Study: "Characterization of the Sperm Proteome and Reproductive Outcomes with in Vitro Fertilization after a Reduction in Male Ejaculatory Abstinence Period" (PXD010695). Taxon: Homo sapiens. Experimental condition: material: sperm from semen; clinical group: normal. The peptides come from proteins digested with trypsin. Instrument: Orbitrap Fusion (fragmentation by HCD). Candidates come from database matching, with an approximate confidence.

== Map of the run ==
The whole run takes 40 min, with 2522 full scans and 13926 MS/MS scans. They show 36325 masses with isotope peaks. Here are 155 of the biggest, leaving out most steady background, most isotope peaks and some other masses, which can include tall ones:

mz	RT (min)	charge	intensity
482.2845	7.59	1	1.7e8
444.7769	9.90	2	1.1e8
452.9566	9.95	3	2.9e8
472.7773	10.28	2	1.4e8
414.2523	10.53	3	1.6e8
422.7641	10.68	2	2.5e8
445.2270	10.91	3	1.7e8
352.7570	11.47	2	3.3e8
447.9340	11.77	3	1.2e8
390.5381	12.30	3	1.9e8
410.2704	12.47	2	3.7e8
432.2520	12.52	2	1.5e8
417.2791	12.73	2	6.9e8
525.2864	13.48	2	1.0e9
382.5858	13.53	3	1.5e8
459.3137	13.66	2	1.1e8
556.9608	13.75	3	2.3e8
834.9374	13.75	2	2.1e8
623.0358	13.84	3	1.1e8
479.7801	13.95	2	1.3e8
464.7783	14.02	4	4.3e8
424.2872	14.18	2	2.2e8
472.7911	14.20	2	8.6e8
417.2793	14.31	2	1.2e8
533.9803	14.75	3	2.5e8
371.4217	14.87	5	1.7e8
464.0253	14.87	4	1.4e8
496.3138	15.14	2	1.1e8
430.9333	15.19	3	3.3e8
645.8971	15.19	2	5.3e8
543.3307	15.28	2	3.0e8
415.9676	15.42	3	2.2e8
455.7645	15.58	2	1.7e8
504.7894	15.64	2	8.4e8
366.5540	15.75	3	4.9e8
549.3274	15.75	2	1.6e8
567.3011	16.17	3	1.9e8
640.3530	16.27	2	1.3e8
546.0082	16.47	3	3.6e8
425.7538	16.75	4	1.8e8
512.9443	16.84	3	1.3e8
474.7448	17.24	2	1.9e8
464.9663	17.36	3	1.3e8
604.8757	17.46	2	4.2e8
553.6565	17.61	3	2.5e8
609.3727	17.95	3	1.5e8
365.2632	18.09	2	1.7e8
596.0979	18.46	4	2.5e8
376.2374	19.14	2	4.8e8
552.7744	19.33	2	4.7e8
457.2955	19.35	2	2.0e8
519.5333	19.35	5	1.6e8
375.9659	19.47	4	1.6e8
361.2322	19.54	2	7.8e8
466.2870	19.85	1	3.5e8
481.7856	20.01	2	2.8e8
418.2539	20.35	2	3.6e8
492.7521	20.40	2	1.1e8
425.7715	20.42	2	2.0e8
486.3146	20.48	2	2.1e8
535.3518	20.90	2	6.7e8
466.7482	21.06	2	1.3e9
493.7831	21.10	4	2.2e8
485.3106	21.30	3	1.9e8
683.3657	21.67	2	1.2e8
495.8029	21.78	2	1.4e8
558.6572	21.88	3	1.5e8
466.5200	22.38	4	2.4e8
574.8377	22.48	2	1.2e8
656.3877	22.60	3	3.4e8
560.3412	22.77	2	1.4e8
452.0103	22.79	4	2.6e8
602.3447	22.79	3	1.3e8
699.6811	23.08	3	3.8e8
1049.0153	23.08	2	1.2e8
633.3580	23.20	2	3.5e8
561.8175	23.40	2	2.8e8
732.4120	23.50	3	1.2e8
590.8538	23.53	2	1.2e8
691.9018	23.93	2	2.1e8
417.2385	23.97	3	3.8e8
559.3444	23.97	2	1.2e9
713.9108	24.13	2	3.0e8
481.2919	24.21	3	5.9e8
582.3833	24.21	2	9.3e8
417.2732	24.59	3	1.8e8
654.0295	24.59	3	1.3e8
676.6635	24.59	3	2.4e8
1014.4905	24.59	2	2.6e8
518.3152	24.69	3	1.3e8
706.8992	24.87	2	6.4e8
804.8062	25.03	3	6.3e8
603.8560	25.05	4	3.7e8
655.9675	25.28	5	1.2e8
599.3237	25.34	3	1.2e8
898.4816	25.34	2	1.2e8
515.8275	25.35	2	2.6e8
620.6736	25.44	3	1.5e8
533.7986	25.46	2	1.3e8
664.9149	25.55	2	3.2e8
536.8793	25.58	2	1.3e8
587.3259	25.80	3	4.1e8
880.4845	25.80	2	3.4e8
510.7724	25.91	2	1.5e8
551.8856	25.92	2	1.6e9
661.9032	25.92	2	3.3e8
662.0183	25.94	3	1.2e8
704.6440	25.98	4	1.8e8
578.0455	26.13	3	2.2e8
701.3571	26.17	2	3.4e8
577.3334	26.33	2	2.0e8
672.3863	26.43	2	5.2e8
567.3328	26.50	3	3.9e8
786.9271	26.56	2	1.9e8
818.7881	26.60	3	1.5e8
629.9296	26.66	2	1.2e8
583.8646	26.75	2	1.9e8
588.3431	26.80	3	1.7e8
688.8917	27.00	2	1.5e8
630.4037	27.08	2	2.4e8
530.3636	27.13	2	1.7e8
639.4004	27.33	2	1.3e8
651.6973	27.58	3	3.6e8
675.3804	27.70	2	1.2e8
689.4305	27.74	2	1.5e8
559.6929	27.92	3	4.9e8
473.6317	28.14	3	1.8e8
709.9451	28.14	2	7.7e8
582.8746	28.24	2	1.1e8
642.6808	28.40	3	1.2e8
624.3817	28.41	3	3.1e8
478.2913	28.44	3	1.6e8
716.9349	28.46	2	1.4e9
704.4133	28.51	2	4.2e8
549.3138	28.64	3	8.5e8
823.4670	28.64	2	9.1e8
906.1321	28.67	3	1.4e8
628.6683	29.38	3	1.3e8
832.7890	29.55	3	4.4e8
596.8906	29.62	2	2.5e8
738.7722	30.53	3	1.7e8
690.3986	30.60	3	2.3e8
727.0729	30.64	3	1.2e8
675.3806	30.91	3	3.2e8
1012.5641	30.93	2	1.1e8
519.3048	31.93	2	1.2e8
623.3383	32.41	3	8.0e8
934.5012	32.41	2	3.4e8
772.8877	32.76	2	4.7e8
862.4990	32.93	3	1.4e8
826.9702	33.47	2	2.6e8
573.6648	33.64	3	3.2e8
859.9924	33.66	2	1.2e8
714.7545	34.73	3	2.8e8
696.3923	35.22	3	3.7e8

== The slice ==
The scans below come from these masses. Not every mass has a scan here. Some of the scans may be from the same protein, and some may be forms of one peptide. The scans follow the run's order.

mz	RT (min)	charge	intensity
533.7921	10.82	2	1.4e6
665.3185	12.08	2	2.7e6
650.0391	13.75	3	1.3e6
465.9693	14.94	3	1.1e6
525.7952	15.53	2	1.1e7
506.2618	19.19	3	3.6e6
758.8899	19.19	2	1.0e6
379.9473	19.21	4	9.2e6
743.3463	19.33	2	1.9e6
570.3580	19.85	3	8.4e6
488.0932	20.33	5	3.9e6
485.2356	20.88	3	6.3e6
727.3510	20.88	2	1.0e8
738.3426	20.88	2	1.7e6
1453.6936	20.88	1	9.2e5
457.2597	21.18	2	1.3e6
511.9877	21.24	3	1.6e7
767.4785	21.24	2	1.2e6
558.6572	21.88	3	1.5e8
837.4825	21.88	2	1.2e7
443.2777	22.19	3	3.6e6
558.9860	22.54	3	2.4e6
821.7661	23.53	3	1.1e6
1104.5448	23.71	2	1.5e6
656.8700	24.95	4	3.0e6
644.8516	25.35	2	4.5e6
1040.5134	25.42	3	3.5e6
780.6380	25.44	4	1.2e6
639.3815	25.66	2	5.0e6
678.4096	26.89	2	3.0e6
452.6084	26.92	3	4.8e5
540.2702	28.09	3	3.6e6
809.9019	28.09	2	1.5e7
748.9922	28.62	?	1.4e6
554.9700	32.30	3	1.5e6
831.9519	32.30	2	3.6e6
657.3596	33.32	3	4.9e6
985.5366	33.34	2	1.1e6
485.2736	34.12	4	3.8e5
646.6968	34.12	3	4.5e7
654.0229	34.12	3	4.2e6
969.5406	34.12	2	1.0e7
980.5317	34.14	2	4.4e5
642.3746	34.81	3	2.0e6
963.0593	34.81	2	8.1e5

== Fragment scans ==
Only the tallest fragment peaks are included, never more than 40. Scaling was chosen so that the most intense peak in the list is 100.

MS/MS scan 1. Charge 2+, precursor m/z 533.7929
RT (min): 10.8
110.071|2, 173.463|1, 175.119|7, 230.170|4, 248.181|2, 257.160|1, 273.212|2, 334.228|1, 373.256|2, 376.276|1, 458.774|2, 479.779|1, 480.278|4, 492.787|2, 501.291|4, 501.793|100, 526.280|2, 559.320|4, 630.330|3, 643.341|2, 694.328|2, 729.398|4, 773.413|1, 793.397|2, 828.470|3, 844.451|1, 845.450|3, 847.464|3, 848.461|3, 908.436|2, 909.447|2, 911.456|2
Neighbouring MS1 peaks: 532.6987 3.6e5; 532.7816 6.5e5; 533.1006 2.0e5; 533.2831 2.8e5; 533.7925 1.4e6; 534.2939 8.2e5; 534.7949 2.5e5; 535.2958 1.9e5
Proposed peptide: [TMT6plex]-STM[Oxidation]EVVR (90%)
Assigned peaks: [(175.119, "y1"), (230.170, "cleaved tag"), (257.160, "y2-NH3"), (373.256, "y3"), (501.291, "b3-CH4SO"), (501.793, "precursor-CH4SO^2"), (630.330, "b4-CH4SO"), (694.328, "b4"), (729.398, "b5-CH4SO"), (793.397, "b5"), (828.470, "b6-CH4SO")]

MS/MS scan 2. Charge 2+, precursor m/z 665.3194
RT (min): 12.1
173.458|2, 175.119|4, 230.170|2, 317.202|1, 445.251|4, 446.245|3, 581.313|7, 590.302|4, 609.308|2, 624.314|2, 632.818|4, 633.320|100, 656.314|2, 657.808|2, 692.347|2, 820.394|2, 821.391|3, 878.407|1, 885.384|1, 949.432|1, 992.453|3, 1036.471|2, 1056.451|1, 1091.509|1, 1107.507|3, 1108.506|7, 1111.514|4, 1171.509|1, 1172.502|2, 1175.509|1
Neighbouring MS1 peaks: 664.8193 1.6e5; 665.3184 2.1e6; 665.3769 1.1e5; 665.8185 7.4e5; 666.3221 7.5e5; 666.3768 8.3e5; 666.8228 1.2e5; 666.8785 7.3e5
Proposed peptide: [TMT6plex]-SEYM[Oxidation]EGNVR (90%)
Assigned peaks: [(175.119, "y1"), (230.170, "cleaved tag"), (317.202, "b1"), (445.251, "y4"), (446.245, "b2"), (581.313, "a3"), (609.308, "b3"), (633.320, "precursor-CH4SO^2"), (656.314, "precursor-H2O^2"), (692.347, "b4-CH4SO"), (820.394, "y7-CH4SO"), (821.391, "b5-CH4SO"), (878.407, "b6-CH4SO"), (885.384, "b5"), (949.432, "y8-CH4SO"), (992.453, "b7-CH4SO"), (1056.451, "b7")]

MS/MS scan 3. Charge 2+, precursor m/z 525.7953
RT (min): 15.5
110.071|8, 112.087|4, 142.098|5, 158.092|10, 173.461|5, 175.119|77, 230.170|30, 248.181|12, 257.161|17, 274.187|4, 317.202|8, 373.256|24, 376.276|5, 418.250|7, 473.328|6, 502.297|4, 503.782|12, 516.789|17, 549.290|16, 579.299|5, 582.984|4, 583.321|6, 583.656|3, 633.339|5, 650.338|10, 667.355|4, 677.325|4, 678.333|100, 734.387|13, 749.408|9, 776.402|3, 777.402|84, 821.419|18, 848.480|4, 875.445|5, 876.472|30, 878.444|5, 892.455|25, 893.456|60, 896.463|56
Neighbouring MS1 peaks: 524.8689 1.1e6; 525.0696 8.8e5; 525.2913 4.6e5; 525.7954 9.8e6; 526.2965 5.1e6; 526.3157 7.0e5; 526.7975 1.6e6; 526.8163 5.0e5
Against scan 1, this peptide measures about 16.00 Da lighter. The peaks in common include scan 1's y1 and y3. Shifted by that mass: that scan's b4 to 678.333, b5 to 777.402.
Proposed peptide: [TMT6plex]-STMEVVR (99%)
Assigned peaks: [(112.087, "imm R-NH3"), (158.092, "y1-NH3"), (175.119, "y1"), (230.170, "cleaved tag"), (257.161, "y2-NH3"), (274.187, "y2"), (317.202, "b1"), (373.256, "y3"), (418.250, "b2"), (502.297, "y4"), (516.789, "precursor-H2O^2"), (549.290, "b3"), (633.339, "y5"), (650.338, "a4"), (678.333, "b4"), (734.387, "y6"), (749.408, "a5"), (777.402, "b5"), (848.480, "a6"), (876.472, "b6")]

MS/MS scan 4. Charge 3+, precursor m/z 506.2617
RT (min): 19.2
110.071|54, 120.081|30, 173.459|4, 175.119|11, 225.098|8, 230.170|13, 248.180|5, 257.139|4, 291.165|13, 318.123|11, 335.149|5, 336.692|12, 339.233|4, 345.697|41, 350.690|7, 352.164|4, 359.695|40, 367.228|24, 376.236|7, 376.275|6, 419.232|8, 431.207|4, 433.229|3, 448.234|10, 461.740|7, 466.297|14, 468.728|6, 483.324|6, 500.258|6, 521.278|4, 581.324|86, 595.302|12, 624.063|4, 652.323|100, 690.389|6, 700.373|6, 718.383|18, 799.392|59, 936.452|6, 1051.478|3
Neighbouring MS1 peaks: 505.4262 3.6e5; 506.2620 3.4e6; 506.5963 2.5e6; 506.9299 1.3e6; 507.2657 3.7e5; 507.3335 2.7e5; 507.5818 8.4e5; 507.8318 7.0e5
Proposed peptide: [TMT6plex]-HVDHFGFIC[Carbamidomethyl]R (99%)
Assigned peaks: [(110.071, "imm H"), (120.081, "imm F"), (175.119, "y1"), (230.170, "cleaved tag"), (291.165, "b3^2"), (318.123, "y2-NH3"), (335.149, "y2"), (339.233, "a1"), (350.690, "b4-H2O^2"), (352.164, "int VDH"), (359.695, "b4^2"), (367.228, "b1"), (431.207, "y3-NH3"), (433.229, "b5^2"), (448.234, "y3"), (461.740, "b6^2"), (466.297, "b2"), (468.728, "y7^2"), (500.258, "precursor-H2O^3"), (581.324, "b3"), (595.302, "y4"), (652.323, "y5"), (690.389, "a4"), (700.373, "b4-H2O"), (718.383, "b4"), (799.392, "y6"), (936.452, "y7"), (1051.478, "y8")]

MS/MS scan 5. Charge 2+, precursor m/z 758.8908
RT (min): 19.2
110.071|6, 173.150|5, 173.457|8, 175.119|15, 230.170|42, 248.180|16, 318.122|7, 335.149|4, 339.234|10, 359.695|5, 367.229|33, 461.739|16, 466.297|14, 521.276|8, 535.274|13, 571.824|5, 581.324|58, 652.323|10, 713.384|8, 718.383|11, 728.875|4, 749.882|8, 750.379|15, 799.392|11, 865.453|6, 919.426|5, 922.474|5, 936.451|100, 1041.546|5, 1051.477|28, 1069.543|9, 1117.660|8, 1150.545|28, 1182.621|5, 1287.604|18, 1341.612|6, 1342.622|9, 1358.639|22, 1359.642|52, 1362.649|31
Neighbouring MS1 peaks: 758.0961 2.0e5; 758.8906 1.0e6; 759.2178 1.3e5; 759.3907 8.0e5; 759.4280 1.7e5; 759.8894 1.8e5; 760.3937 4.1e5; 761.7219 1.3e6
The same neutral mass as scan 4, at another charge and at about the same time. Recurring here: that scan's b4, b6^2, y1, y2, y5, y6, y7 and y8.
Proposed peptide: [TMT6plex]-HVDHFGFIC[Carbamidomethyl]R (99%)
Assigned peaks: [(110.071, "imm H"), (175.119, "y1"), (230.170, "cleaved tag"), (318.122, "y2-NH3"), (335.149, "y2"), (339.234, "a1"), (367.229, "b1"), (461.739, "b6^2"), (466.297, "b2"), (535.274, "b7^2"), (581.324, "b3"), (652.323, "y5"), (718.383, "b4"), (749.882, "precursor-H2O^2"), (750.379, "precursor-NH3^2"), (799.392, "y6"), (865.453, "b5"), (919.426, "y7-NH3"), (922.474, "b6"), (936.451, "y7"), (1041.546, "a7"), (1051.477, "y8"), (1069.543, "b7"), (1150.545, "y9"), (1182.621, "b8")]

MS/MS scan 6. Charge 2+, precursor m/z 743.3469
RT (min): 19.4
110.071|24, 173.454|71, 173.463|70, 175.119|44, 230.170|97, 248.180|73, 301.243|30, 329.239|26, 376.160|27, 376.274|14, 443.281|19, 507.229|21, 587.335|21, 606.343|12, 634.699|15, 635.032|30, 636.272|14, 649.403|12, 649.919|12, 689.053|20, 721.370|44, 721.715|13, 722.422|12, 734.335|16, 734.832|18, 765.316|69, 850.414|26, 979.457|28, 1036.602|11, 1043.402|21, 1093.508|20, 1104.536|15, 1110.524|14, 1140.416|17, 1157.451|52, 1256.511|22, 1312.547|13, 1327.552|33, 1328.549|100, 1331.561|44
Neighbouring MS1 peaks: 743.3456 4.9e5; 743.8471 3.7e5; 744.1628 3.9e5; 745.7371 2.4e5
Proposed peptide: [TMT6plex]-VNYDEENW[Dioxidation]R (90%)
Assigned peaks: [(175.119, "y1"), (230.170, "cleaved tag"), (301.243, "a1"), (329.239, "b1"), (376.160, "y2-NH3"), (443.281, "b2"), (507.229, "y3"), (606.343, "b3"), (636.272, "y4"), (721.370, "b4"), (734.335, "precursor-H2O^2"), (734.832, "precursor-NH3^2"), (765.316, "y5"), (850.414, "b5"), (979.457, "b6"), (1043.402, "y7"), (1093.508, "b7"), (1140.416, "y8-NH3"), (1157.451, "y8")]

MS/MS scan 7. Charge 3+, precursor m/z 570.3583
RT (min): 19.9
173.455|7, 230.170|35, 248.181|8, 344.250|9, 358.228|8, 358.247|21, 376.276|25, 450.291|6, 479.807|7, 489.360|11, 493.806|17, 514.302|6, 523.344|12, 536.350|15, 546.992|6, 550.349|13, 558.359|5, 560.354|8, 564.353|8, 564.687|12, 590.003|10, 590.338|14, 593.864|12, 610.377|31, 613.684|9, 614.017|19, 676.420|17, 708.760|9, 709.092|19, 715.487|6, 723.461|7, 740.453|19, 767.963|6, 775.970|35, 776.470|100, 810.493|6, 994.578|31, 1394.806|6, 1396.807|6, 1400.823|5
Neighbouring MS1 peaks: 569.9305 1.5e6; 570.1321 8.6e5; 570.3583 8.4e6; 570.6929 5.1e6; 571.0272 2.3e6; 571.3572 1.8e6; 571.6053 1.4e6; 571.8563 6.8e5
Proposed peptide: [TMT6plex]-QK[TMT6plex]PSSISFK[TMT6plex] (99%)
Assigned peaks: [(230.170, "cleaved tag"), (358.228, "b1"), (358.247, "b2^2"), (376.276, "y1"), (450.291, "b4^2"), (493.806, "b5^2"), (523.344, "y2"), (550.349, "b6^2"), (564.353, "precursor-H2O^3"), (564.687, "precursor-NH3^3"), (593.864, "b7^2"), (610.377, "y3"), (676.420, "y8^2"), (715.487, "b2"), (723.461, "y4"), (810.493, "y5"), (994.578, "y7")]

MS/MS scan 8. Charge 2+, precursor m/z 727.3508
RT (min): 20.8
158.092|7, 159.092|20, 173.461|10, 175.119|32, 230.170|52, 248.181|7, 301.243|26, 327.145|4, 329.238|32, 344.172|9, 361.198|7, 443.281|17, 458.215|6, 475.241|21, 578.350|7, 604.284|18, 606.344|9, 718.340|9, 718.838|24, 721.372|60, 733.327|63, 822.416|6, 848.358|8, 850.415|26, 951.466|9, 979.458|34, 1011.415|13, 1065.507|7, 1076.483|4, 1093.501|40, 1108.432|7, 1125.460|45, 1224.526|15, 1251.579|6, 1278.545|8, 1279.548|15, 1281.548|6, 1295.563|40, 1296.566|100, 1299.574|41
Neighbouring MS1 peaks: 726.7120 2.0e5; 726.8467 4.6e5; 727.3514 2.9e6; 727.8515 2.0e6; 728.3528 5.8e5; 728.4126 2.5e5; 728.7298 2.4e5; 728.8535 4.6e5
Relative to scan 6, this peptide measures about 31.99 Da lighter. Recurring here: that scan's b1, b2, b3, b4, b5, b6, b7 and y1. Moved by the same mass: scan 6's y3 to 475.241, y4 to 604.284, y5 to 733.327, y7 to 1011.415, y8 to 1125.460.
Proposed peptide: [TMT6plex]-VNYDEENWR (99%)
Assigned peaks: [(158.092, "y1-NH3"), (159.092, "imm W"), (175.119, "y1"), (230.170, "cleaved tag"), (301.243, "a1"), (329.238, "b1"), (344.172, "y2-NH3"), (361.198, "y2"), (443.281, "b2"), (458.215, "y3-NH3"), (475.241, "y3"), (578.350, "a3"), (604.284, "y4"), (606.344, "b3"), (718.340, "precursor-H2O^2"), (718.838, "precursor-NH3^2"), (721.372, "b4"), (733.327, "y5"), (822.416, "a5"), (848.358, "y6"), (850.415, "b5"), (951.466, "a6"), (979.458, "b6"), (1011.415, "y7"), (1065.507, "a7"), (1076.483, "b7-NH3"), (1093.501, "b7"), (1108.432, "y8-NH3"), (1125.460, "y8")]

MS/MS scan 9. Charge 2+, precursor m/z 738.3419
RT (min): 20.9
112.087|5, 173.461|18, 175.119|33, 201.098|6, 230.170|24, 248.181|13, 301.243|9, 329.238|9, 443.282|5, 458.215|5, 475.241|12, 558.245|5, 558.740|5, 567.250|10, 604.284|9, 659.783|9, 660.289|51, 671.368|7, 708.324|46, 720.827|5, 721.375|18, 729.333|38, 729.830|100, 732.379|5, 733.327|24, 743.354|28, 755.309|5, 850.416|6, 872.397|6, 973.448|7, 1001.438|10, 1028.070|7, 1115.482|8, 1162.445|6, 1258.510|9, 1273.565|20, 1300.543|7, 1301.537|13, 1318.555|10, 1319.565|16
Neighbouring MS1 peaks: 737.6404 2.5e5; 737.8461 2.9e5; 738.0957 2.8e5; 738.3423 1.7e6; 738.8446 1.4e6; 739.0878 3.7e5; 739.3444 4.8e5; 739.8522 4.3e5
Compared with scan 8, the neutral mass is about 21.98 Da heavier. The peaks in common include that scan's b1, b2, y1, y3, y4 and y5. Moved by the same mass: that scan's b4 to 743.354, b5 to 872.397, b6 to 1001.438, b7 to 1115.482.
Proposed peptide: [TMT6plex]-VNYDEENWR, carrying a sodium ion in place of a proton (+21.982 Da) at an undetermined site (90%)
Assigned peaks: [(112.087, "imm R-NH3"), (175.119, "y1"), (230.170, "cleaved tag"), (301.243, "a1"), (329.238, "b1"), (443.282, "b2"), (458.215, "y3-NH3"), (475.241, "y3"), (604.284, "y4"), (729.333, "precursor-H2O^2"), (729.830, "precursor-NH3^2"), (733.327, "y5"), (743.354, "b4"), (872.397, "b5"), (973.448, "a6"), (1001.438, "b6"), (1115.482, "b7")]

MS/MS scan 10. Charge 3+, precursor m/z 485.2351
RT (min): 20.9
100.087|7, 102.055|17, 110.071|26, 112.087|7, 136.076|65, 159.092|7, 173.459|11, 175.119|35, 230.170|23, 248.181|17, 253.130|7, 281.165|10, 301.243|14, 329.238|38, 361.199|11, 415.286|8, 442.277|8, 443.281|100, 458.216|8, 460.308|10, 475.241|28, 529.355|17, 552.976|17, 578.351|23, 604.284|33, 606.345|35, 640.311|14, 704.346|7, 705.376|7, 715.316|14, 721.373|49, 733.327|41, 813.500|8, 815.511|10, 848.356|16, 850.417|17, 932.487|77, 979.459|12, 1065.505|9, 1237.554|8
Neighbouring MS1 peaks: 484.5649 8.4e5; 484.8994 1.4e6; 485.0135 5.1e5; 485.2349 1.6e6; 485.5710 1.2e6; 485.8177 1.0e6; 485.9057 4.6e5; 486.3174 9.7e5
The same neutral mass as scan 8, at another charge and at about the same time. Recurring here: scan 8's b5, b6, y1, y2, y3, y4, y5 and y6.
Proposed peptide: [TMT6plex]-VNYDEENWR (99%)
Assigned peaks: [(102.055, "imm E"), (112.087, "imm R-NH3"), (136.076, "imm Y"), (159.092, "imm W"), (175.119, "y1"), (230.170, "cleaved tag"), (301.243, "a1"), (329.238, "b1"), (361.199, "y2"), (415.286, "a2"), (443.281, "b2"), (458.216, "y3-NH3"), (475.241, "y3"), (578.351, "a3"), (604.284, "y4"), (606.345, "b3"), (704.346, "b4-NH3"), (715.316, "y5-H2O"), (721.373, "b4"), (733.327, "y5"), (848.356, "y6"), (850.417, "b5"), (979.459, "b6")]

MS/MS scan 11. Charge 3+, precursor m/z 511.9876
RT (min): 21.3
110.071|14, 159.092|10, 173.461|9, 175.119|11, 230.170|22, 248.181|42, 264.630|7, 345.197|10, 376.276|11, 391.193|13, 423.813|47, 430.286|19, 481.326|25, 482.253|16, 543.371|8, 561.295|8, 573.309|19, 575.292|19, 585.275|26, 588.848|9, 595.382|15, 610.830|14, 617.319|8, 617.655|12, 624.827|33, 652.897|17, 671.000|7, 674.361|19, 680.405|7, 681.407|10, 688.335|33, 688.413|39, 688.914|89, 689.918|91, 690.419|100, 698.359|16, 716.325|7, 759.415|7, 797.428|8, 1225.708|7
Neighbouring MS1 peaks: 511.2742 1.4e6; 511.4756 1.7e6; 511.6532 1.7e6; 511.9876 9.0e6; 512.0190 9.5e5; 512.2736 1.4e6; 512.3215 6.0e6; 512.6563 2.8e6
Proposed peptide: [TMT6plex]-DLDDLK[TMT6plex]K[TMT6plex] (95%)
Assigned peaks: [(230.170, "cleaved tag"), (345.197, "b1"), (376.276, "y1"), (423.813, "y3^2"), (430.286, "a2"), (481.326, "y4^2"), (573.309, "b3"), (595.382, "y6^2"), (688.335, "b4")]

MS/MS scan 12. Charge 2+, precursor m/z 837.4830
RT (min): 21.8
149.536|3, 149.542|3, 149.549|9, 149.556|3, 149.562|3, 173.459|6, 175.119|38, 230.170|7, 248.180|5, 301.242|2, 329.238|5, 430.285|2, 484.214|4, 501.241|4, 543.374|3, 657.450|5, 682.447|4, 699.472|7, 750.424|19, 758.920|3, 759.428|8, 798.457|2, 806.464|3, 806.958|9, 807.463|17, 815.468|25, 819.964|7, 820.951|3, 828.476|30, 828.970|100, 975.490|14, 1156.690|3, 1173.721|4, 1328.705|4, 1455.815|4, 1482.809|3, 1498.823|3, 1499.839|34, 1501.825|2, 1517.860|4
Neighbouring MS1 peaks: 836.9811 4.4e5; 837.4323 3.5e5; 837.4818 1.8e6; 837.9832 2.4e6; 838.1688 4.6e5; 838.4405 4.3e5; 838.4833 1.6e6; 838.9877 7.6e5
Proposed peptide: [TMT6plex]-VTLRPYLTPNDR (99%)
Assigned peaks: [(175.119, "y1"), (230.170, "cleaved tag"), (301.242, "a1"), (329.238, "b1"), (430.285, "b2"), (484.214, "y4-NH3"), (501.241, "y4"), (543.374, "b3"), (682.447, "b4-NH3"), (699.472, "b4"), (750.424, "b11^2"), (828.476, "precursor-H2O^2"), (828.970, "precursor-NH3^2"), (975.490, "y8"), (1156.690, "b8-NH3"), (1173.721, "b8"), (1328.705, "y11-NH3"), (1482.809, "b11-NH3"), (1499.839, "b11")]

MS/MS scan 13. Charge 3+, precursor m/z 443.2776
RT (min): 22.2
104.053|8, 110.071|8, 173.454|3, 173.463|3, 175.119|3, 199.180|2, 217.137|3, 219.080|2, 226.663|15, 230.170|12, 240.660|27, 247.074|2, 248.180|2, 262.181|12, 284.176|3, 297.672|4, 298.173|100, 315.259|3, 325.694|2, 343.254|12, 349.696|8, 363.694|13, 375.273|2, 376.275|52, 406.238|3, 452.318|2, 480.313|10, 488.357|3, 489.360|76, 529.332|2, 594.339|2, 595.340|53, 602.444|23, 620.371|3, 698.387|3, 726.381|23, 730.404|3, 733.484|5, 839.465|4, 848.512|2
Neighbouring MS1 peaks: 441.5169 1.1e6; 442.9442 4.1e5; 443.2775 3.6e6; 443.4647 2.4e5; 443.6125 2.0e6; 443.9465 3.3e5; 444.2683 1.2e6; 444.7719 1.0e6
Proposed peptide: [TMT6plex]-LHDMIIK[TMT6plex] (50%); else [TMT6plex]-LHDMILK[TMT6plex] (50%)
Assigned peaks, taking the likeliest candidate: [(104.053, "imm M"), (110.071, "imm H"), (219.080, "int DM-CO"), (230.170, "cleaved tag"), (240.660, "b2^2"), (247.074, "int DM"), (298.173, "b3^2"), (315.259, "a1"), (343.254, "b1"), (363.694, "b4^2"), (376.275, "y1"), (452.318, "a2"), (480.313, "b2"), (489.360, "y2"), (595.340, "b3"), (602.444, "y3"), (698.387, "a4"), (726.381, "b4"), (733.484, "y4"), (839.465, "b5"), (848.512, "y5")]

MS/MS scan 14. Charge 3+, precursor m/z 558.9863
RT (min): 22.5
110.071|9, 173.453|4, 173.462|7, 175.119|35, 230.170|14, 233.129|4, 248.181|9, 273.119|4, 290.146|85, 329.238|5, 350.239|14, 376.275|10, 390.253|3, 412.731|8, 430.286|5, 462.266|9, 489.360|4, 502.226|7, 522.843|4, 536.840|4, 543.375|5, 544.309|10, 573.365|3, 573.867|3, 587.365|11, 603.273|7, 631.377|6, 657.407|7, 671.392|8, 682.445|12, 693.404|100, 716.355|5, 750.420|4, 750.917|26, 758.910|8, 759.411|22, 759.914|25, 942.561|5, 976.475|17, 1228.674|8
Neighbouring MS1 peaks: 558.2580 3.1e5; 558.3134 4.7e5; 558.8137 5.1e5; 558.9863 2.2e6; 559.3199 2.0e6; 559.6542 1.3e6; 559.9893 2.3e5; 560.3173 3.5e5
Against scan 12, the neutral mass is about 0.99 Da heavier. Recurring here: that scan's b1, b2, b3 and y1. Moved by the same mass, divided by the ion's charge: scan 12's b11^2 to 750.917, y4 to 502.226, y8 to 976.475.
Proposed peptide: [TMT6plex]-VTLRPYLTPN[Deamidated]DR (99%)
Assigned peaks: [(175.119, "y1"), (230.170, "cleaved tag"), (273.119, "y2-NH3"), (290.146, "y2"), (329.238, "b1"), (350.239, "b4^2"), (390.253, "b5-NH3^2"), (430.286, "b2"), (502.226, "y4"), (536.840, "b7^2"), (543.375, "b3"), (587.365, "b8^2"), (603.273, "y5"), (682.445, "b4-NH3"), (693.404, "b10^2"), (716.355, "y6"), (750.917, "b11^2"), (942.561, "b6-NH3"), (976.475, "y8")]

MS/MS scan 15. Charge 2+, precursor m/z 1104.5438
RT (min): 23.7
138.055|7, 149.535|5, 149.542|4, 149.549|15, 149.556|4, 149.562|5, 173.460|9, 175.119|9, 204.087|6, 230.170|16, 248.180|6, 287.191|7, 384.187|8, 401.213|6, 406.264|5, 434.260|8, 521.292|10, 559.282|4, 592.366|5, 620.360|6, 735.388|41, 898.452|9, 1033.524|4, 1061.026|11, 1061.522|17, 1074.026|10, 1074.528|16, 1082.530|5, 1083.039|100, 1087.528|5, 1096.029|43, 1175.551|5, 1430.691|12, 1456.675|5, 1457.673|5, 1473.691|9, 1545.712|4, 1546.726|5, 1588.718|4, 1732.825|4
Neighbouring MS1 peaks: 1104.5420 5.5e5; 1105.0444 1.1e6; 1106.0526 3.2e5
Proposed peptide: unidentified

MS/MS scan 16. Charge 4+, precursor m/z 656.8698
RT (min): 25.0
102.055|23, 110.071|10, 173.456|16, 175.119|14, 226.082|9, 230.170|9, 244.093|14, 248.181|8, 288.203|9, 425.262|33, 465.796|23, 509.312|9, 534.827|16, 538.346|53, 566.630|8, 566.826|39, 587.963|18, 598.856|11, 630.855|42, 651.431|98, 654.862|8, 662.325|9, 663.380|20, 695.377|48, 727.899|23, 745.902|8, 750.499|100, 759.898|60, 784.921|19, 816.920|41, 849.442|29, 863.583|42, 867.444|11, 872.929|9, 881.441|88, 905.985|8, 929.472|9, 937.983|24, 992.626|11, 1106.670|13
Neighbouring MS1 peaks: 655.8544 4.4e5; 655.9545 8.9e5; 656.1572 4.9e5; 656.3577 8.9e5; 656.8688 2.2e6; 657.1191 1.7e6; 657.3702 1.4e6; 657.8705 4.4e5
Proposed peptide: [TMT6plex]-M[Oxidation]K[TMT6plex]PVSDQEENELVILHLR (99%)
Assigned peaks: [(102.055, "imm E"), (110.071, "imm H"), (175.119, "y1"), (230.170, "cleaved tag"), (244.093, "int DQ"), (288.203, "y2"), (425.262, "y3"), (465.796, "b4^2"), (509.312, "b5^2"), (538.346, "y4"), (566.826, "b6^2"), (630.855, "b7^2"), (651.431, "y5"), (695.377, "b8^2"), (750.499, "y6"), (759.898, "b9^2"), (816.920, "b10^2"), (863.583, "y7"), (872.929, "b11-NH3^2"), (881.441, "b11^2"), (929.472, "b12-NH3^2"), (937.983, "b12^2"), (992.626, "y8"), (1106.670, "y9")]

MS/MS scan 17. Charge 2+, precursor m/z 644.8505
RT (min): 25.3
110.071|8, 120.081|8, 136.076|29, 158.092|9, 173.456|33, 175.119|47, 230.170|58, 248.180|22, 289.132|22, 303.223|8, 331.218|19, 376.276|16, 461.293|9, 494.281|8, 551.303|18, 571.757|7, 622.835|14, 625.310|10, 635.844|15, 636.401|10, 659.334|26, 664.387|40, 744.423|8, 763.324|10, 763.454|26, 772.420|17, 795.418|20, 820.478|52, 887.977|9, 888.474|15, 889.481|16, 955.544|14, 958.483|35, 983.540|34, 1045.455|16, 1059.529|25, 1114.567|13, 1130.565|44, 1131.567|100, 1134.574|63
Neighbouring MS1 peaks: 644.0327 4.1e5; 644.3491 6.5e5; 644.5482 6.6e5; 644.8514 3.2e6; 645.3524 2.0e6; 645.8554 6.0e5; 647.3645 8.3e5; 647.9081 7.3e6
Proposed peptide: [TMT6plex]-TYGLVGYMR (99%)
Assigned peaks: [(136.076, "imm Y"), (158.092, "y1-NH3"), (175.119, "y1"), (230.170, "cleaved tag"), (289.132, "y2-NH3"), (303.223, "a1"), (331.218, "b1"), (494.281, "b2"), (551.303, "b3"), (625.310, "y5"), (635.844, "precursor-H2O^2"), (664.387, "b4"), (763.454, "b5"), (795.418, "y7"), (820.478, "b6"), (955.544, "a7"), (958.483, "y8"), (983.540, "b7")]

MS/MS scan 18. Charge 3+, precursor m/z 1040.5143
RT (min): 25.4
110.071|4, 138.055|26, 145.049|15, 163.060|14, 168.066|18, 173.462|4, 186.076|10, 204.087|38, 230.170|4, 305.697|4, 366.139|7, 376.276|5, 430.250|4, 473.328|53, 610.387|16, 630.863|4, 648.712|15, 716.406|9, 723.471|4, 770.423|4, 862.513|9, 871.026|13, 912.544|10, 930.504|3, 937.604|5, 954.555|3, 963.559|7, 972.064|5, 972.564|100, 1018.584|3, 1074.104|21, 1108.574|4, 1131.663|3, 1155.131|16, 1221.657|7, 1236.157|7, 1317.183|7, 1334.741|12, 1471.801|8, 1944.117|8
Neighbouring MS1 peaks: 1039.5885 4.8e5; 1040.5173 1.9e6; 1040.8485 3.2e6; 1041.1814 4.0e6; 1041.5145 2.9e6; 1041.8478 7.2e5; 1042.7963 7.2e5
Proposed peptide: [TMT6plex]-AEFN[Glycan:HexNAc2Hex6]ITLIHPK[TMT6plex] (90%)
Assigned peaks: [(110.071, "imm H"), (138.055, "HexNAc fragment oxonium"), (168.066, "HexNAc-2H2O oxonium"), (186.076, "HexNAc-H2O oxonium"), (204.087, "HexNAc oxonium"), (230.170, "cleaved tag"), (305.697, "y3^2"), (366.139, "HexHexNAc oxonium"), (376.276, "y1"), (430.250, "b2"), (473.328, "y2"), (610.387, "y3"), (648.712, "Y1^3"), (716.406, "Y2^3"), (723.471, "y4"), (770.423, "Y3^3"), (871.026, "Y0^2"), (937.604, "y6"), (972.564, "Y1^2"), (1018.584, "b7"), (1074.104, "Y2^2"), (1131.663, "b8"), (1155.131, "Y3^2"), (1236.157, "Y4^2"), (1317.183, "Y5^2"), (1944.117, "Y1")]

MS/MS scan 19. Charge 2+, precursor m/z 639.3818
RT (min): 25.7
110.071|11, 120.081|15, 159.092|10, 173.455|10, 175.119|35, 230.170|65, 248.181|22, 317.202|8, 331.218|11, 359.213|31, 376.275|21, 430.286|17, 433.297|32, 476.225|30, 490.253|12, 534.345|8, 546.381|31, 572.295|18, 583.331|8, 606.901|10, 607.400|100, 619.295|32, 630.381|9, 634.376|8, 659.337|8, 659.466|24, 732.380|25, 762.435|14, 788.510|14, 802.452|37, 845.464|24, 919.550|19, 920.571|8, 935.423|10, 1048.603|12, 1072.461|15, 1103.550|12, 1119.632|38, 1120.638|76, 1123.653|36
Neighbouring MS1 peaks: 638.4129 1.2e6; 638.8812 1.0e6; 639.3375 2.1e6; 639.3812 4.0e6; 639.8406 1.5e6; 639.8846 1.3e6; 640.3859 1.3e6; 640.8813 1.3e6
Proposed peptide: [TMT6plex]-EMELLGK[TMT6plex] (99%)
Assigned peaks: [(230.170, "cleaved tag"), (331.218, "a1"), (359.213, "b1"), (376.275, "y1"), (433.297, "y2"), (490.253, "b2"), (546.381, "y3"), (619.295, "b3"), (630.381, "precursor-H2O^2"), (659.466, "y4"), (732.380, "b4"), (788.510, "y5"), (845.464, "b5"), (919.550, "y6")]
Probably co-isolated: [TMT6plex]-LGSSLDWDR (2+, m/z 639.34): y1 175.119, y3 476.225, b6 802.452, y8 935.423, b8 1103.550

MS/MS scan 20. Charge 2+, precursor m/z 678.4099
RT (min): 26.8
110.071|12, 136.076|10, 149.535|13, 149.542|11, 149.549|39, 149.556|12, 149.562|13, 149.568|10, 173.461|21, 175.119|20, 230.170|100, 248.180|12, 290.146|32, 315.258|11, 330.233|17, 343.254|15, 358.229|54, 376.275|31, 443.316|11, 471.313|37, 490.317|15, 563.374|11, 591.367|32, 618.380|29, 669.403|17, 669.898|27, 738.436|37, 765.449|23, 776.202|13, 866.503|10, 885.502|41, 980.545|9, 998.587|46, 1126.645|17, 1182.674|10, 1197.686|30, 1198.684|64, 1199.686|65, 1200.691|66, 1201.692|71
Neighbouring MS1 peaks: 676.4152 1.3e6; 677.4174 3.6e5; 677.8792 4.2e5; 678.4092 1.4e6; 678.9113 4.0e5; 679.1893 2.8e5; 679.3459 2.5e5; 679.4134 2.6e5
Proposed peptide: [TMT6plex]-QLFFTNK[TMT6plex] (99%)
Assigned peaks: [(230.170, "cleaved tag"), (330.233, "a1"), (358.229, "b1"), (376.275, "y1"), (443.316, "a2"), (471.313, "b2"), (490.317, "y2"), (591.367, "y3"), (618.380, "b3"), (669.403, "precursor-H2O^2"), (669.898, "precursor-NH3^2"), (738.436, "y4"), (765.449, "b4"), (866.503, "b5"), (885.502, "y5"), (980.545, "b6"), (998.587, "y6")]

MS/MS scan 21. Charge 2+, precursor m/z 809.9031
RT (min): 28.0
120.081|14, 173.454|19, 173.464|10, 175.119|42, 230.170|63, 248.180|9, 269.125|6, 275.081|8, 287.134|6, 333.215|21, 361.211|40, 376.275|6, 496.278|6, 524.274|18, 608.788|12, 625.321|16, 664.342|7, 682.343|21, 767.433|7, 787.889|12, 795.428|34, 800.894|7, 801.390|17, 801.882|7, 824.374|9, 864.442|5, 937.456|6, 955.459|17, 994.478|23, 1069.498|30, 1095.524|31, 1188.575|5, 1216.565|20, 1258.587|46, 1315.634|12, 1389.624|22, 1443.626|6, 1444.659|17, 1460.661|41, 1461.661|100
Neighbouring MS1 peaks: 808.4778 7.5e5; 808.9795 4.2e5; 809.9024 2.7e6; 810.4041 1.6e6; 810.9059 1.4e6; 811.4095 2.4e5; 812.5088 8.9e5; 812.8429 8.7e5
Proposed peptide: [TMT6plex]-MYTGLC[Carbamidomethyl]NFVER (99%)
Assigned peaks: [(120.081, "imm F"), (175.119, "y1"), (230.170, "cleaved tag"), (275.081, "int C[Carbamidomethyl]N"), (287.134, "y2-NH3"), (333.215, "a1"), (361.211, "b1"), (496.278, "a2"), (524.274, "b2"), (625.321, "b3"), (664.342, "y5"), (682.343, "b4"), (767.433, "a5"), (795.428, "b5"), (800.894, "precursor-H2O^2"), (801.390, "precursor-NH3^2"), (824.374, "y6"), (937.456, "y7"), (955.459, "b6"), (994.478, "y8"), (1069.498, "b7"), (1095.524, "y9"), (1188.575, "a8"), (1216.565, "b8"), (1258.587, "y10"), (1315.634, "b9")]

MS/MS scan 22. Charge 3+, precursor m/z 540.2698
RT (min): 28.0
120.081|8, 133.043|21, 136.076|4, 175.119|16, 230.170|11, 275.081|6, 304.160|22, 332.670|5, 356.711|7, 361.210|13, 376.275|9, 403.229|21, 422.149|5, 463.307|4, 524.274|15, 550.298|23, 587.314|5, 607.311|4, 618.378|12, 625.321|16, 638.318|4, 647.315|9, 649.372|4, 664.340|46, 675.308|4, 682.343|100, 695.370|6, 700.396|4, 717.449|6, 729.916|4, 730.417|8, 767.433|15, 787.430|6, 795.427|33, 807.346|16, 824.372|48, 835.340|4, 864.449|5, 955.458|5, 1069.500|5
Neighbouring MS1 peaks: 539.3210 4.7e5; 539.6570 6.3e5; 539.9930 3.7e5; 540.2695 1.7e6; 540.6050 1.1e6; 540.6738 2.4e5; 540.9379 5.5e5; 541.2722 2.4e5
The same neutral mass as scan 21, at another charge and at about the same time. Recurring here: that scan's b3, b4, b5, b6, b7, y1, y5 and y6.
Proposed peptide: [TMT6plex]-MYTGLC[Carbamidomethyl]NFVER (99%)
Assigned peaks: [(120.081, "imm F"), (133.043, "imm C(cam)"), (136.076, "imm Y"), (175.119, "y1"), (230.170, "cleaved tag"), (275.081, "int C[Carbamidomethyl]N"), (304.160, "y2"), (361.210, "b1"), (403.229, "y3"), (422.149, "int C[Carbamidomethyl]NF"), (524.274, "b2"), (550.298, "y4"), (607.311, "b3-H2O"), (625.321, "b3"), (647.315, "y5-NH3"), (664.340, "y5"), (682.343, "b4"), (767.433, "a5"), (795.427, "b5"), (807.346, "y6-NH3"), (824.372, "y6"), (955.458, "b6"), (1069.500, "b7")]

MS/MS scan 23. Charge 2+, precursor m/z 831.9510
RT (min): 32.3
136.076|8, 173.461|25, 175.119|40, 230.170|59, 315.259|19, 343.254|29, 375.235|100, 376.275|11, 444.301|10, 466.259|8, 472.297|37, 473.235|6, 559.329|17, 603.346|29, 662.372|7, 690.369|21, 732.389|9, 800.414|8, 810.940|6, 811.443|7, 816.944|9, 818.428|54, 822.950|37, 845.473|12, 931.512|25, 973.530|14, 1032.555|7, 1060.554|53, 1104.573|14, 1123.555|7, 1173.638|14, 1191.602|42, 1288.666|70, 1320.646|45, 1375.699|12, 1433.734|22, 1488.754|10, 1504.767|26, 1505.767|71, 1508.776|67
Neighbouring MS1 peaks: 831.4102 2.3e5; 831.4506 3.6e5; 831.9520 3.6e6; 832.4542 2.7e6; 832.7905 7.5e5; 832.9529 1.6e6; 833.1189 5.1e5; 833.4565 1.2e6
Proposed peptide: [TMT6plex]-LESMQLELDSLR (99%)
Assigned peaks: [(175.119, "y1"), (230.170, "cleaved tag"), (315.259, "a1"), (343.254, "b1"), (375.235, "y3"), (444.301, "a2"), (472.297, "b2"), (473.235, "y4-NH3"), (559.329, "b3"), (603.346, "y5"), (662.372, "a4"), (690.369, "b4"), (732.389, "y6"), (800.414, "b5-H2O"), (818.428, "b5"), (822.950, "precursor-H2O^2"), (845.473, "y7"), (931.512, "b6"), (973.530, "y8"), (1032.555, "a7"), (1060.554, "b7"), (1104.573, "y9"), (1173.638, "b8"), (1191.602, "y10"), (1288.666, "b9"), (1320.646, "y11"), (1375.699, "b10")]

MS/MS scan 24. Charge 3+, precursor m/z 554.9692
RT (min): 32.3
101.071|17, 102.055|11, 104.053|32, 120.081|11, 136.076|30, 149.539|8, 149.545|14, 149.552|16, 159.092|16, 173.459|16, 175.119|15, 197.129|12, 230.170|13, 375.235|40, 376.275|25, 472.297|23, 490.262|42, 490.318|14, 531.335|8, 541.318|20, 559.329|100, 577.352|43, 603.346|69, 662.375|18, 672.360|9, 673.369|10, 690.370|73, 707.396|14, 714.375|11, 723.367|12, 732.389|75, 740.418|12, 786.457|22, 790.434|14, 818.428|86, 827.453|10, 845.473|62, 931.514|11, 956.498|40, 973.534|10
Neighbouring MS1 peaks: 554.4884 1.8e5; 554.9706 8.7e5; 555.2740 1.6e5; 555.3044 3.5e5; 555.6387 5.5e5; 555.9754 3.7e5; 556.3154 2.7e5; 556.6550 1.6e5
Same neutral mass as scan 23, in a different charge state and at about the same time. The peaks in common include that scan's b5, b6, y1, y3, y5, y6, y7 and y8.
Proposed peptide: [TMT6plex]-LESMQLELDSLR (99%)
Assigned peaks: [(101.071, "imm Q"), (102.055, "imm E"), (104.053, "imm M"), (175.119, "y1"), (230.170, "cleaved tag"), (375.235, "y3"), (472.297, "b2"), (490.262, "y4"), (531.335, "a3"), (541.318, "b3-H2O"), (559.329, "b3"), (603.346, "y5"), (662.375, "a4"), (672.360, "b4-H2O"), (690.370, "b4"), (714.375, "y6-H2O"), (732.389, "y6"), (790.434, "a5"), (818.428, "b5"), (845.473, "y7"), (931.514, "b6"), (956.498, "y8-NH3"), (973.534, "y8")]

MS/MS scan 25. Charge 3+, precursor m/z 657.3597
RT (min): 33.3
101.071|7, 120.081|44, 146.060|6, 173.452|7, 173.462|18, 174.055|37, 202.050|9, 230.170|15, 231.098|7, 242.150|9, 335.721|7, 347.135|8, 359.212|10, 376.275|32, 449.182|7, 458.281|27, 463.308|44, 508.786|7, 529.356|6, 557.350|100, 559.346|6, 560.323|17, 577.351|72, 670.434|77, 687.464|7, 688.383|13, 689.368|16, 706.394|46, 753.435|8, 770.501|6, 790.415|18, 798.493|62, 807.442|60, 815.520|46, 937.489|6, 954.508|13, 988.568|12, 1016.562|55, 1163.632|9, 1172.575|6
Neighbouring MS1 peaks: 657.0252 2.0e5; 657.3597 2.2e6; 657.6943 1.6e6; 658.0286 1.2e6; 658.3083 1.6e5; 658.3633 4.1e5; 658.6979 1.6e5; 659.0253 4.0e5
Proposed peptide: [TMT6plex]-EVVLQW[Dioxidation]FTENSK[TMT6plex] (90%)
Assigned peaks: [(101.071, "imm Q"), (120.081, "imm F"), (230.170, "cleaved tag"), (231.098, "int TE"), (242.150, "int LQ"), (347.135, "int QW[Dioxidation]"), (359.212, "b1"), (376.275, "y1"), (458.281, "b2"), (463.308, "y2"), (529.356, "a3"), (557.350, "b3"), (559.346, "y3-H2O"), (560.323, "y3-NH3"), (577.351, "y3"), (670.434, "b4"), (688.383, "y4-H2O"), (689.368, "y4-NH3"), (706.394, "y4"), (770.501, "a5"), (790.415, "y5-NH3"), (798.493, "b5"), (807.442, "y5"), (937.489, "y6-NH3"), (954.508, "y6"), (988.568, "a6"), (1016.562, "b6"), (1163.632, "b7"), (1172.575, "y7")]

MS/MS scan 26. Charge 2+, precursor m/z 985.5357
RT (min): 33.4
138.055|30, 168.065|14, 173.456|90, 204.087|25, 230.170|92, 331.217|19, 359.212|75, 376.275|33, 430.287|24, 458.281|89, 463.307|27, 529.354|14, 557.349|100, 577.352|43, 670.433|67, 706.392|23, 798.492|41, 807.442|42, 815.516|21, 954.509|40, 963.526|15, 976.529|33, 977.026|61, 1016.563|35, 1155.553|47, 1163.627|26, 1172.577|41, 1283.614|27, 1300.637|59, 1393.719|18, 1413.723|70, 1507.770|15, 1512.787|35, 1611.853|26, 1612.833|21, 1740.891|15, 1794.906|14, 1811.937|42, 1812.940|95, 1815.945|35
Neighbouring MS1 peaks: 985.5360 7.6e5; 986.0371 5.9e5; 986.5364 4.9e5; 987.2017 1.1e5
The same neutral mass as scan 25, at another charge and at about the same time. Recurring here: scan 25's b7, y1, y2, y3, y4, y5, y6 and y7.
Proposed peptide: [TMT6plex]-EVVLQW[Dioxidation]FTENSK[TMT6plex] (90%)
Assigned peaks: [(230.170, "cleaved tag"), (331.217, "a1"), (359.212, "b1"), (376.275, "y1"), (430.287, "a2"), (458.281, "b2"), (463.307, "y2"), (529.354, "a3"), (557.349, "b3"), (577.352, "y3"), (670.433, "b4"), (706.392, "y4"), (798.492, "b5"), (807.442, "y5"), (954.509, "y6"), (976.529, "precursor-H2O^2"), (977.026, "precursor-NH3^2"), (1016.563, "b6"), (1155.553, "y7-NH3"), (1163.627, "b7"), (1172.577, "y7"), (1283.614, "y8-NH3"), (1300.637, "y8"), (1393.719, "b9"), (1413.723, "y9"), (1507.770, "b10"), (1512.787, "y10"), (1611.853, "y11")]

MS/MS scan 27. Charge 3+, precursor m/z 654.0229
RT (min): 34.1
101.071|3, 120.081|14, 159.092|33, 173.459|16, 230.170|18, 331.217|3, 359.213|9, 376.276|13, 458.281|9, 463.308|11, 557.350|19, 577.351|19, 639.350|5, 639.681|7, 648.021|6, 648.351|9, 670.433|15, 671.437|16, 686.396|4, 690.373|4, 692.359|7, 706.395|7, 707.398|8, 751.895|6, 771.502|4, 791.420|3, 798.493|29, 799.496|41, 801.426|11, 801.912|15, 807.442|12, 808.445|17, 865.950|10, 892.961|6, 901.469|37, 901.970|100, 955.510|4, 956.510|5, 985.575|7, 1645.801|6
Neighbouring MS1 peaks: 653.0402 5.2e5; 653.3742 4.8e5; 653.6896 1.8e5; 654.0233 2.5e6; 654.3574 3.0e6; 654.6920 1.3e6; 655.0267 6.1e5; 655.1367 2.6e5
Proposed peptide: no peptide assigned

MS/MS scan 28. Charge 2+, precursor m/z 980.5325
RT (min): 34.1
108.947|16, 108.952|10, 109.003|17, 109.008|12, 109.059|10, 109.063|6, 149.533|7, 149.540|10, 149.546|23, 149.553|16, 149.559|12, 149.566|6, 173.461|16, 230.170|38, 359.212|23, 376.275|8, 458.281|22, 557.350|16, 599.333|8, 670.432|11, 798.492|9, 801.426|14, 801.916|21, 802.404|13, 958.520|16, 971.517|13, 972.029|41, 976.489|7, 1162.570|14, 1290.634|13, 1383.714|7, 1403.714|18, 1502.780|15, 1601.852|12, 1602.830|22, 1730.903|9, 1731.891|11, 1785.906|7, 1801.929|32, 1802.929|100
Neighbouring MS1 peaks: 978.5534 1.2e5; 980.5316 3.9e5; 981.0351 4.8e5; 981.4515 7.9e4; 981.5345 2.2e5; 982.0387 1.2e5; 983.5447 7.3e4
Compared with scan 26, this peptide measures about 10.01 Da lighter. Recurring here: that scan's b1, b2, b3, b4, b5 and y1. Shifted by that mass: that scan's b9 to 1383.714, y7 to 1162.570, y8 to 1290.634, y9 to 1403.714, y10 to 1502.780.
Proposed peptide: [TMT6plex]-EVVLQWFTENSK[TMT6plex] and a sodium ion in place of a proton (+21.982 Da), position not fixed by the fragments (90%)
Assigned peaks: [(230.170, "cleaved tag"), (359.212, "b1"), (376.275, "y1"), (458.281, "b2"), (557.350, "b3"), (670.432, "b4"), (798.492, "b5"), (801.426, "y11^2"), (971.517, "precursor-H2O^2"), (976.489, "y6"), (1162.570, "y7"), (1290.634, "y8"), (1383.714, "b9"), (1403.714, "y9"), (1502.780, "y10"), (1601.852, "y11")]

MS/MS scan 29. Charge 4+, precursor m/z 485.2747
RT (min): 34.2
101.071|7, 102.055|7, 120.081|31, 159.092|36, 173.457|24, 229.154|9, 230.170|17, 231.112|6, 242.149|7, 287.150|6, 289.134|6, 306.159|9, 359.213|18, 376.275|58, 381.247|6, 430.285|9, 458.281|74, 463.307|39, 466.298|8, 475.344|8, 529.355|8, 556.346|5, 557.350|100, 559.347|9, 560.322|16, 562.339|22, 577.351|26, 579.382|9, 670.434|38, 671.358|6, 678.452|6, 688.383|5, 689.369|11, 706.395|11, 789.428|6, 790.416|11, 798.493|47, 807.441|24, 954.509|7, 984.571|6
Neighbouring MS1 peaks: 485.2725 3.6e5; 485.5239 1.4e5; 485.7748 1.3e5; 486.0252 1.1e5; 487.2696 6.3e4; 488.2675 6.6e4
Against scan 28, the neutral mass is about 21.98 Da lighter. The peaks in common include scan 28's b1, b2, b3, b4, b5 and y1. Shifted by that mass: that scan's y6 to 954.509.
Proposed peptide: [TMT6plex]-EVVLQWFTENSK[TMT6plex] (99%)
Assigned peaks: [(101.071, "imm Q"), (102.055, "imm E"), (120.081, "imm F"), (159.092, "imm W"), (230.170, "cleaved tag"), (242.149, "int LQ"), (359.213, "b1"), (376.275, "y1"), (430.285, "a2"), (458.281, "b2"), (463.307, "y2"), (529.355, "a3"), (557.350, "b3"), (560.322, "y3-NH3"), (577.351, "y3"), (670.434, "b4"), (688.383, "y4-H2O"), (689.369, "y4-NH3"), (706.395, "y4"), (789.428, "y5-H2O"), (790.416, "y5-NH3"), (798.493, "b5"), (807.441, "y5"), (954.509, "y6"), (984.571, "b6")]

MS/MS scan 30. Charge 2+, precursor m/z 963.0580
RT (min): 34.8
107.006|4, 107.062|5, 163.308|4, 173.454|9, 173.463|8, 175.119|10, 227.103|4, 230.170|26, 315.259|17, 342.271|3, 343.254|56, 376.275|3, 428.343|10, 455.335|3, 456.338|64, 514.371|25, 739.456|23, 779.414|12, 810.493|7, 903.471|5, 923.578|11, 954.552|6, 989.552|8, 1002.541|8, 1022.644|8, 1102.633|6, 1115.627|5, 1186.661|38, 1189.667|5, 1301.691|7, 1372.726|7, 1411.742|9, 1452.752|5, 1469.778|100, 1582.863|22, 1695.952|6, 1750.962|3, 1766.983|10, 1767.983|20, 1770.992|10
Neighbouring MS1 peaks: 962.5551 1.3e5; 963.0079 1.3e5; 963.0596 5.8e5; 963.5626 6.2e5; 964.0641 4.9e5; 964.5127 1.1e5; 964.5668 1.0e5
Proposed peptide: [TMT6plex]-LLPADALVNC[Carbamidomethyl]DLLLR (99%)
Assigned peaks: [(175.119, "y1"), (230.170, "cleaved tag"), (315.259, "a1"), (343.254, "b1"), (428.343, "a2"), (456.338, "b2"), (514.371, "y4"), (739.456, "b5"), (810.493, "b6"), (903.471, "y7"), (923.578, "b7"), (954.552, "precursor-NH3^2"), (1002.541, "y8"), (1022.644, "b8"), (1115.627, "y9"), (1186.661, "y10"), (1301.691, "y11"), (1372.726, "y12"), (1411.742, "b11"), (1452.752, "y13-NH3"), (1469.778, "y13"), (1582.863, "y14")]

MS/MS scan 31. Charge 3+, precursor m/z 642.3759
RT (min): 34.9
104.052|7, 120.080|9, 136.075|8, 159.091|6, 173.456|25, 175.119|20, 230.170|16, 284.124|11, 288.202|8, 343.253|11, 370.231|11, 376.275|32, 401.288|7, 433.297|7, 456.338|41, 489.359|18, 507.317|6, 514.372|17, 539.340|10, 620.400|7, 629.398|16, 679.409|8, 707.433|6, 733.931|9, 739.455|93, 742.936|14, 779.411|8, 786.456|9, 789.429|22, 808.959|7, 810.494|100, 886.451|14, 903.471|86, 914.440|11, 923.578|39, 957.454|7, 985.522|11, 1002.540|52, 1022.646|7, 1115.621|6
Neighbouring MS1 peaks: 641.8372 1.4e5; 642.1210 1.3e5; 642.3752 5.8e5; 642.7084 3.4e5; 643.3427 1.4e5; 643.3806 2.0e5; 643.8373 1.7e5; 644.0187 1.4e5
The same neutral mass as scan 30, in a different charge state and at about the same time. The peaks in common include scan 30's b6, b7, b8, y1, y4, y7, y8 and y9.
Proposed peptide: [TMT6plex]-LLPADALVNC[Carbamidomethyl]DLLLR (99%)
Assigned peaks: [(175.119, "y1"), (230.170, "cleaved tag"), (284.124, "int PAD"), (288.202, "y2"), (343.253, "b1"), (401.288, "y3"), (456.338, "b2"), (514.372, "y4"), (629.398, "y5"), (739.455, "b5"), (789.429, "y6"), (810.494, "b6"), (886.451, "y7-NH3"), (903.471, "y7"), (923.578, "b7"), (985.522, "y8-NH3"), (1002.540, "y8"), (1022.646, "b8"), (1115.621, "y9")]

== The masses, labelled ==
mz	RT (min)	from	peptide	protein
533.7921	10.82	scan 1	[TMT6plex]-STM[Oxidation]EVVR	CCDC183
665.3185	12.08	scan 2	[TMT6plex]-SEYM[Oxidation]EGNVR	ANPEP
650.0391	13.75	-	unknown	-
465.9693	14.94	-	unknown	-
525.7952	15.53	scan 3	[TMT6plex]-STMEVVR	CCDC183
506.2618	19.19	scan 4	[TMT6plex]-HVDHFGFIC[Carbamidomethyl]R	TBC1D4 (or a close relative)
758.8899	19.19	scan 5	[TMT6plex]-HVDHFGFIC[Carbamidomethyl]R	TBC1D4 (or a close relative)
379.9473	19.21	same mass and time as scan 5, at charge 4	[TMT6plex]-HVDHFGFIC[Carbamidomethyl]R	TBC1D4 (or a close relative)
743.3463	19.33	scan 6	[TMT6plex]-VNYDEENW[Dioxidation]R	ANPEP
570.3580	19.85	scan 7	[TMT6plex]-QK[TMT6plex]PSSISFK[TMT6plex]	CCDC183
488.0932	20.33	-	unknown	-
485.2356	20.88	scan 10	[TMT6plex]-VNYDEENWR	ANPEP
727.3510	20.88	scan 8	[TMT6plex]-VNYDEENWR	ANPEP
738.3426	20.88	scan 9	[TMT6plex]-VNYDEENWR, carrying a sodium ion in place of a proton (+21.982 Da) at an undetermined site	ANPEP
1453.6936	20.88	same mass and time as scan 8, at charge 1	[TMT6plex]-VNYDEENWR	ANPEP
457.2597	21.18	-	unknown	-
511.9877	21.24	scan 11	[TMT6plex]-DLDDLK[TMT6plex]K[TMT6plex]	ATP1A3
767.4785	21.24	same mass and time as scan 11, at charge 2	[TMT6plex]-DLDDLK[TMT6plex]K[TMT6plex]	ATP1A3
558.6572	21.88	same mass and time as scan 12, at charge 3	[TMT6plex]-VTLRPYLTPNDR	ANPEP
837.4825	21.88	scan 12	[TMT6plex]-VTLRPYLTPNDR	ANPEP
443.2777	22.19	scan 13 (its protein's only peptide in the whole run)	[TMT6plex]-LHDMIIK[TMT6plex] (I or L uncertain)	ARL4A (or a close relative) (rests on one peptide)
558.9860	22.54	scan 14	[TMT6plex]-VTLRPYLTPN[Deamidated]DR	ANPEP
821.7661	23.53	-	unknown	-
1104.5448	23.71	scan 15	unknown	-
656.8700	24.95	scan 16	[TMT6plex]-M[Oxidation]K[TMT6plex]PVSDQEENELVILHLR	TBC1D4
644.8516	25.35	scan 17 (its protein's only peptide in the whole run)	[TMT6plex]-TYGLVGYMR	NAE1 (rests on one peptide)
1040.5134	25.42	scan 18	[TMT6plex]-AEFN[Glycan:HexNAc2Hex6]ITLIHPK[TMT6plex]	ANPEP
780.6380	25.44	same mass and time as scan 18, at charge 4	[TMT6plex]-AEFN[Glycan:HexNAc2Hex6]ITLIHPK[TMT6plex]	ANPEP
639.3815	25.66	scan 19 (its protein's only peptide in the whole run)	[TMT6plex]-EMELLGK[TMT6plex]	ATG16L1 (rests on one peptide)
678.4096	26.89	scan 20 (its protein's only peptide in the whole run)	[TMT6plex]-QLFFTNK[TMT6plex]	FBXO36 (rests on one peptide)
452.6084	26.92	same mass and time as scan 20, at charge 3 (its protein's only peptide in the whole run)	[TMT6plex]-QLFFTNK[TMT6plex]	FBXO36 (rests on one peptide)
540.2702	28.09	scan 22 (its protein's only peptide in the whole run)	[TMT6plex]-MYTGLC[Carbamidomethyl]NFVER	TIMP3 (rests on one peptide)
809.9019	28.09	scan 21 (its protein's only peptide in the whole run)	[TMT6plex]-MYTGLC[Carbamidomethyl]NFVER	TIMP3 (rests on one peptide)
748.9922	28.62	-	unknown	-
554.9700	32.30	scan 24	[TMT6plex]-LESMQLELDSLR	CCDC183
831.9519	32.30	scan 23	[TMT6plex]-LESMQLELDSLR	CCDC183
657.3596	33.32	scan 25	[TMT6plex]-EVVLQW[Dioxidation]FTENSK[TMT6plex]	ANPEP
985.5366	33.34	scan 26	[TMT6plex]-EVVLQW[Dioxidation]FTENSK[TMT6plex]	ANPEP
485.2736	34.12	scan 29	[TMT6plex]-EVVLQWFTENSK[TMT6plex]	ANPEP
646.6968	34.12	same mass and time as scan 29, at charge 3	[TMT6plex]-EVVLQWFTENSK[TMT6plex]	ANPEP
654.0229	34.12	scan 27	unknown	-
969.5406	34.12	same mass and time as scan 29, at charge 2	[TMT6plex]-EVVLQWFTENSK[TMT6plex]	ANPEP
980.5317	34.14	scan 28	[TMT6plex]-EVVLQWFTENSK[TMT6plex], carrying a sodium ion in place of a proton (+21.982 Da) at an undetermined site	ANPEP
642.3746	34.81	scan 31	[TMT6plex]-LLPADALVNC[Carbamidomethyl]DLLLR	TBC1D4
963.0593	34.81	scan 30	[TMT6plex]-LLPADALVNC[Carbamidomethyl]DLLLR	TBC1D4

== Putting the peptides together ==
- Scans 1, 3, 7, 23 and 24: 3 peptides of Coiled-coil domain-containing protein 183 (CCDC183, Q5T5S1). These scans cover residues 87-93, 121-132 and 364-372 of its 534 residues.
- Scans 2, 6, 8, 9, 10, 12, 14, 18, 25, 26, 28 and 29: 5 peptides of Aminopeptidase N (ANPEP, P15144). These scans cover residues 87-98, 196-204, 231-241, 632-640 and 956-967 of its 967 residues.
- Scans 4, 5, 16, 30 and 31: 3 peptides of TBC1 domain family member 4 (TBC1D4, O60343). These scans cover residues 394-403, 502-519 and 1268-1282 of its 1298 residues. 1 of the peptides could also come from a close relative.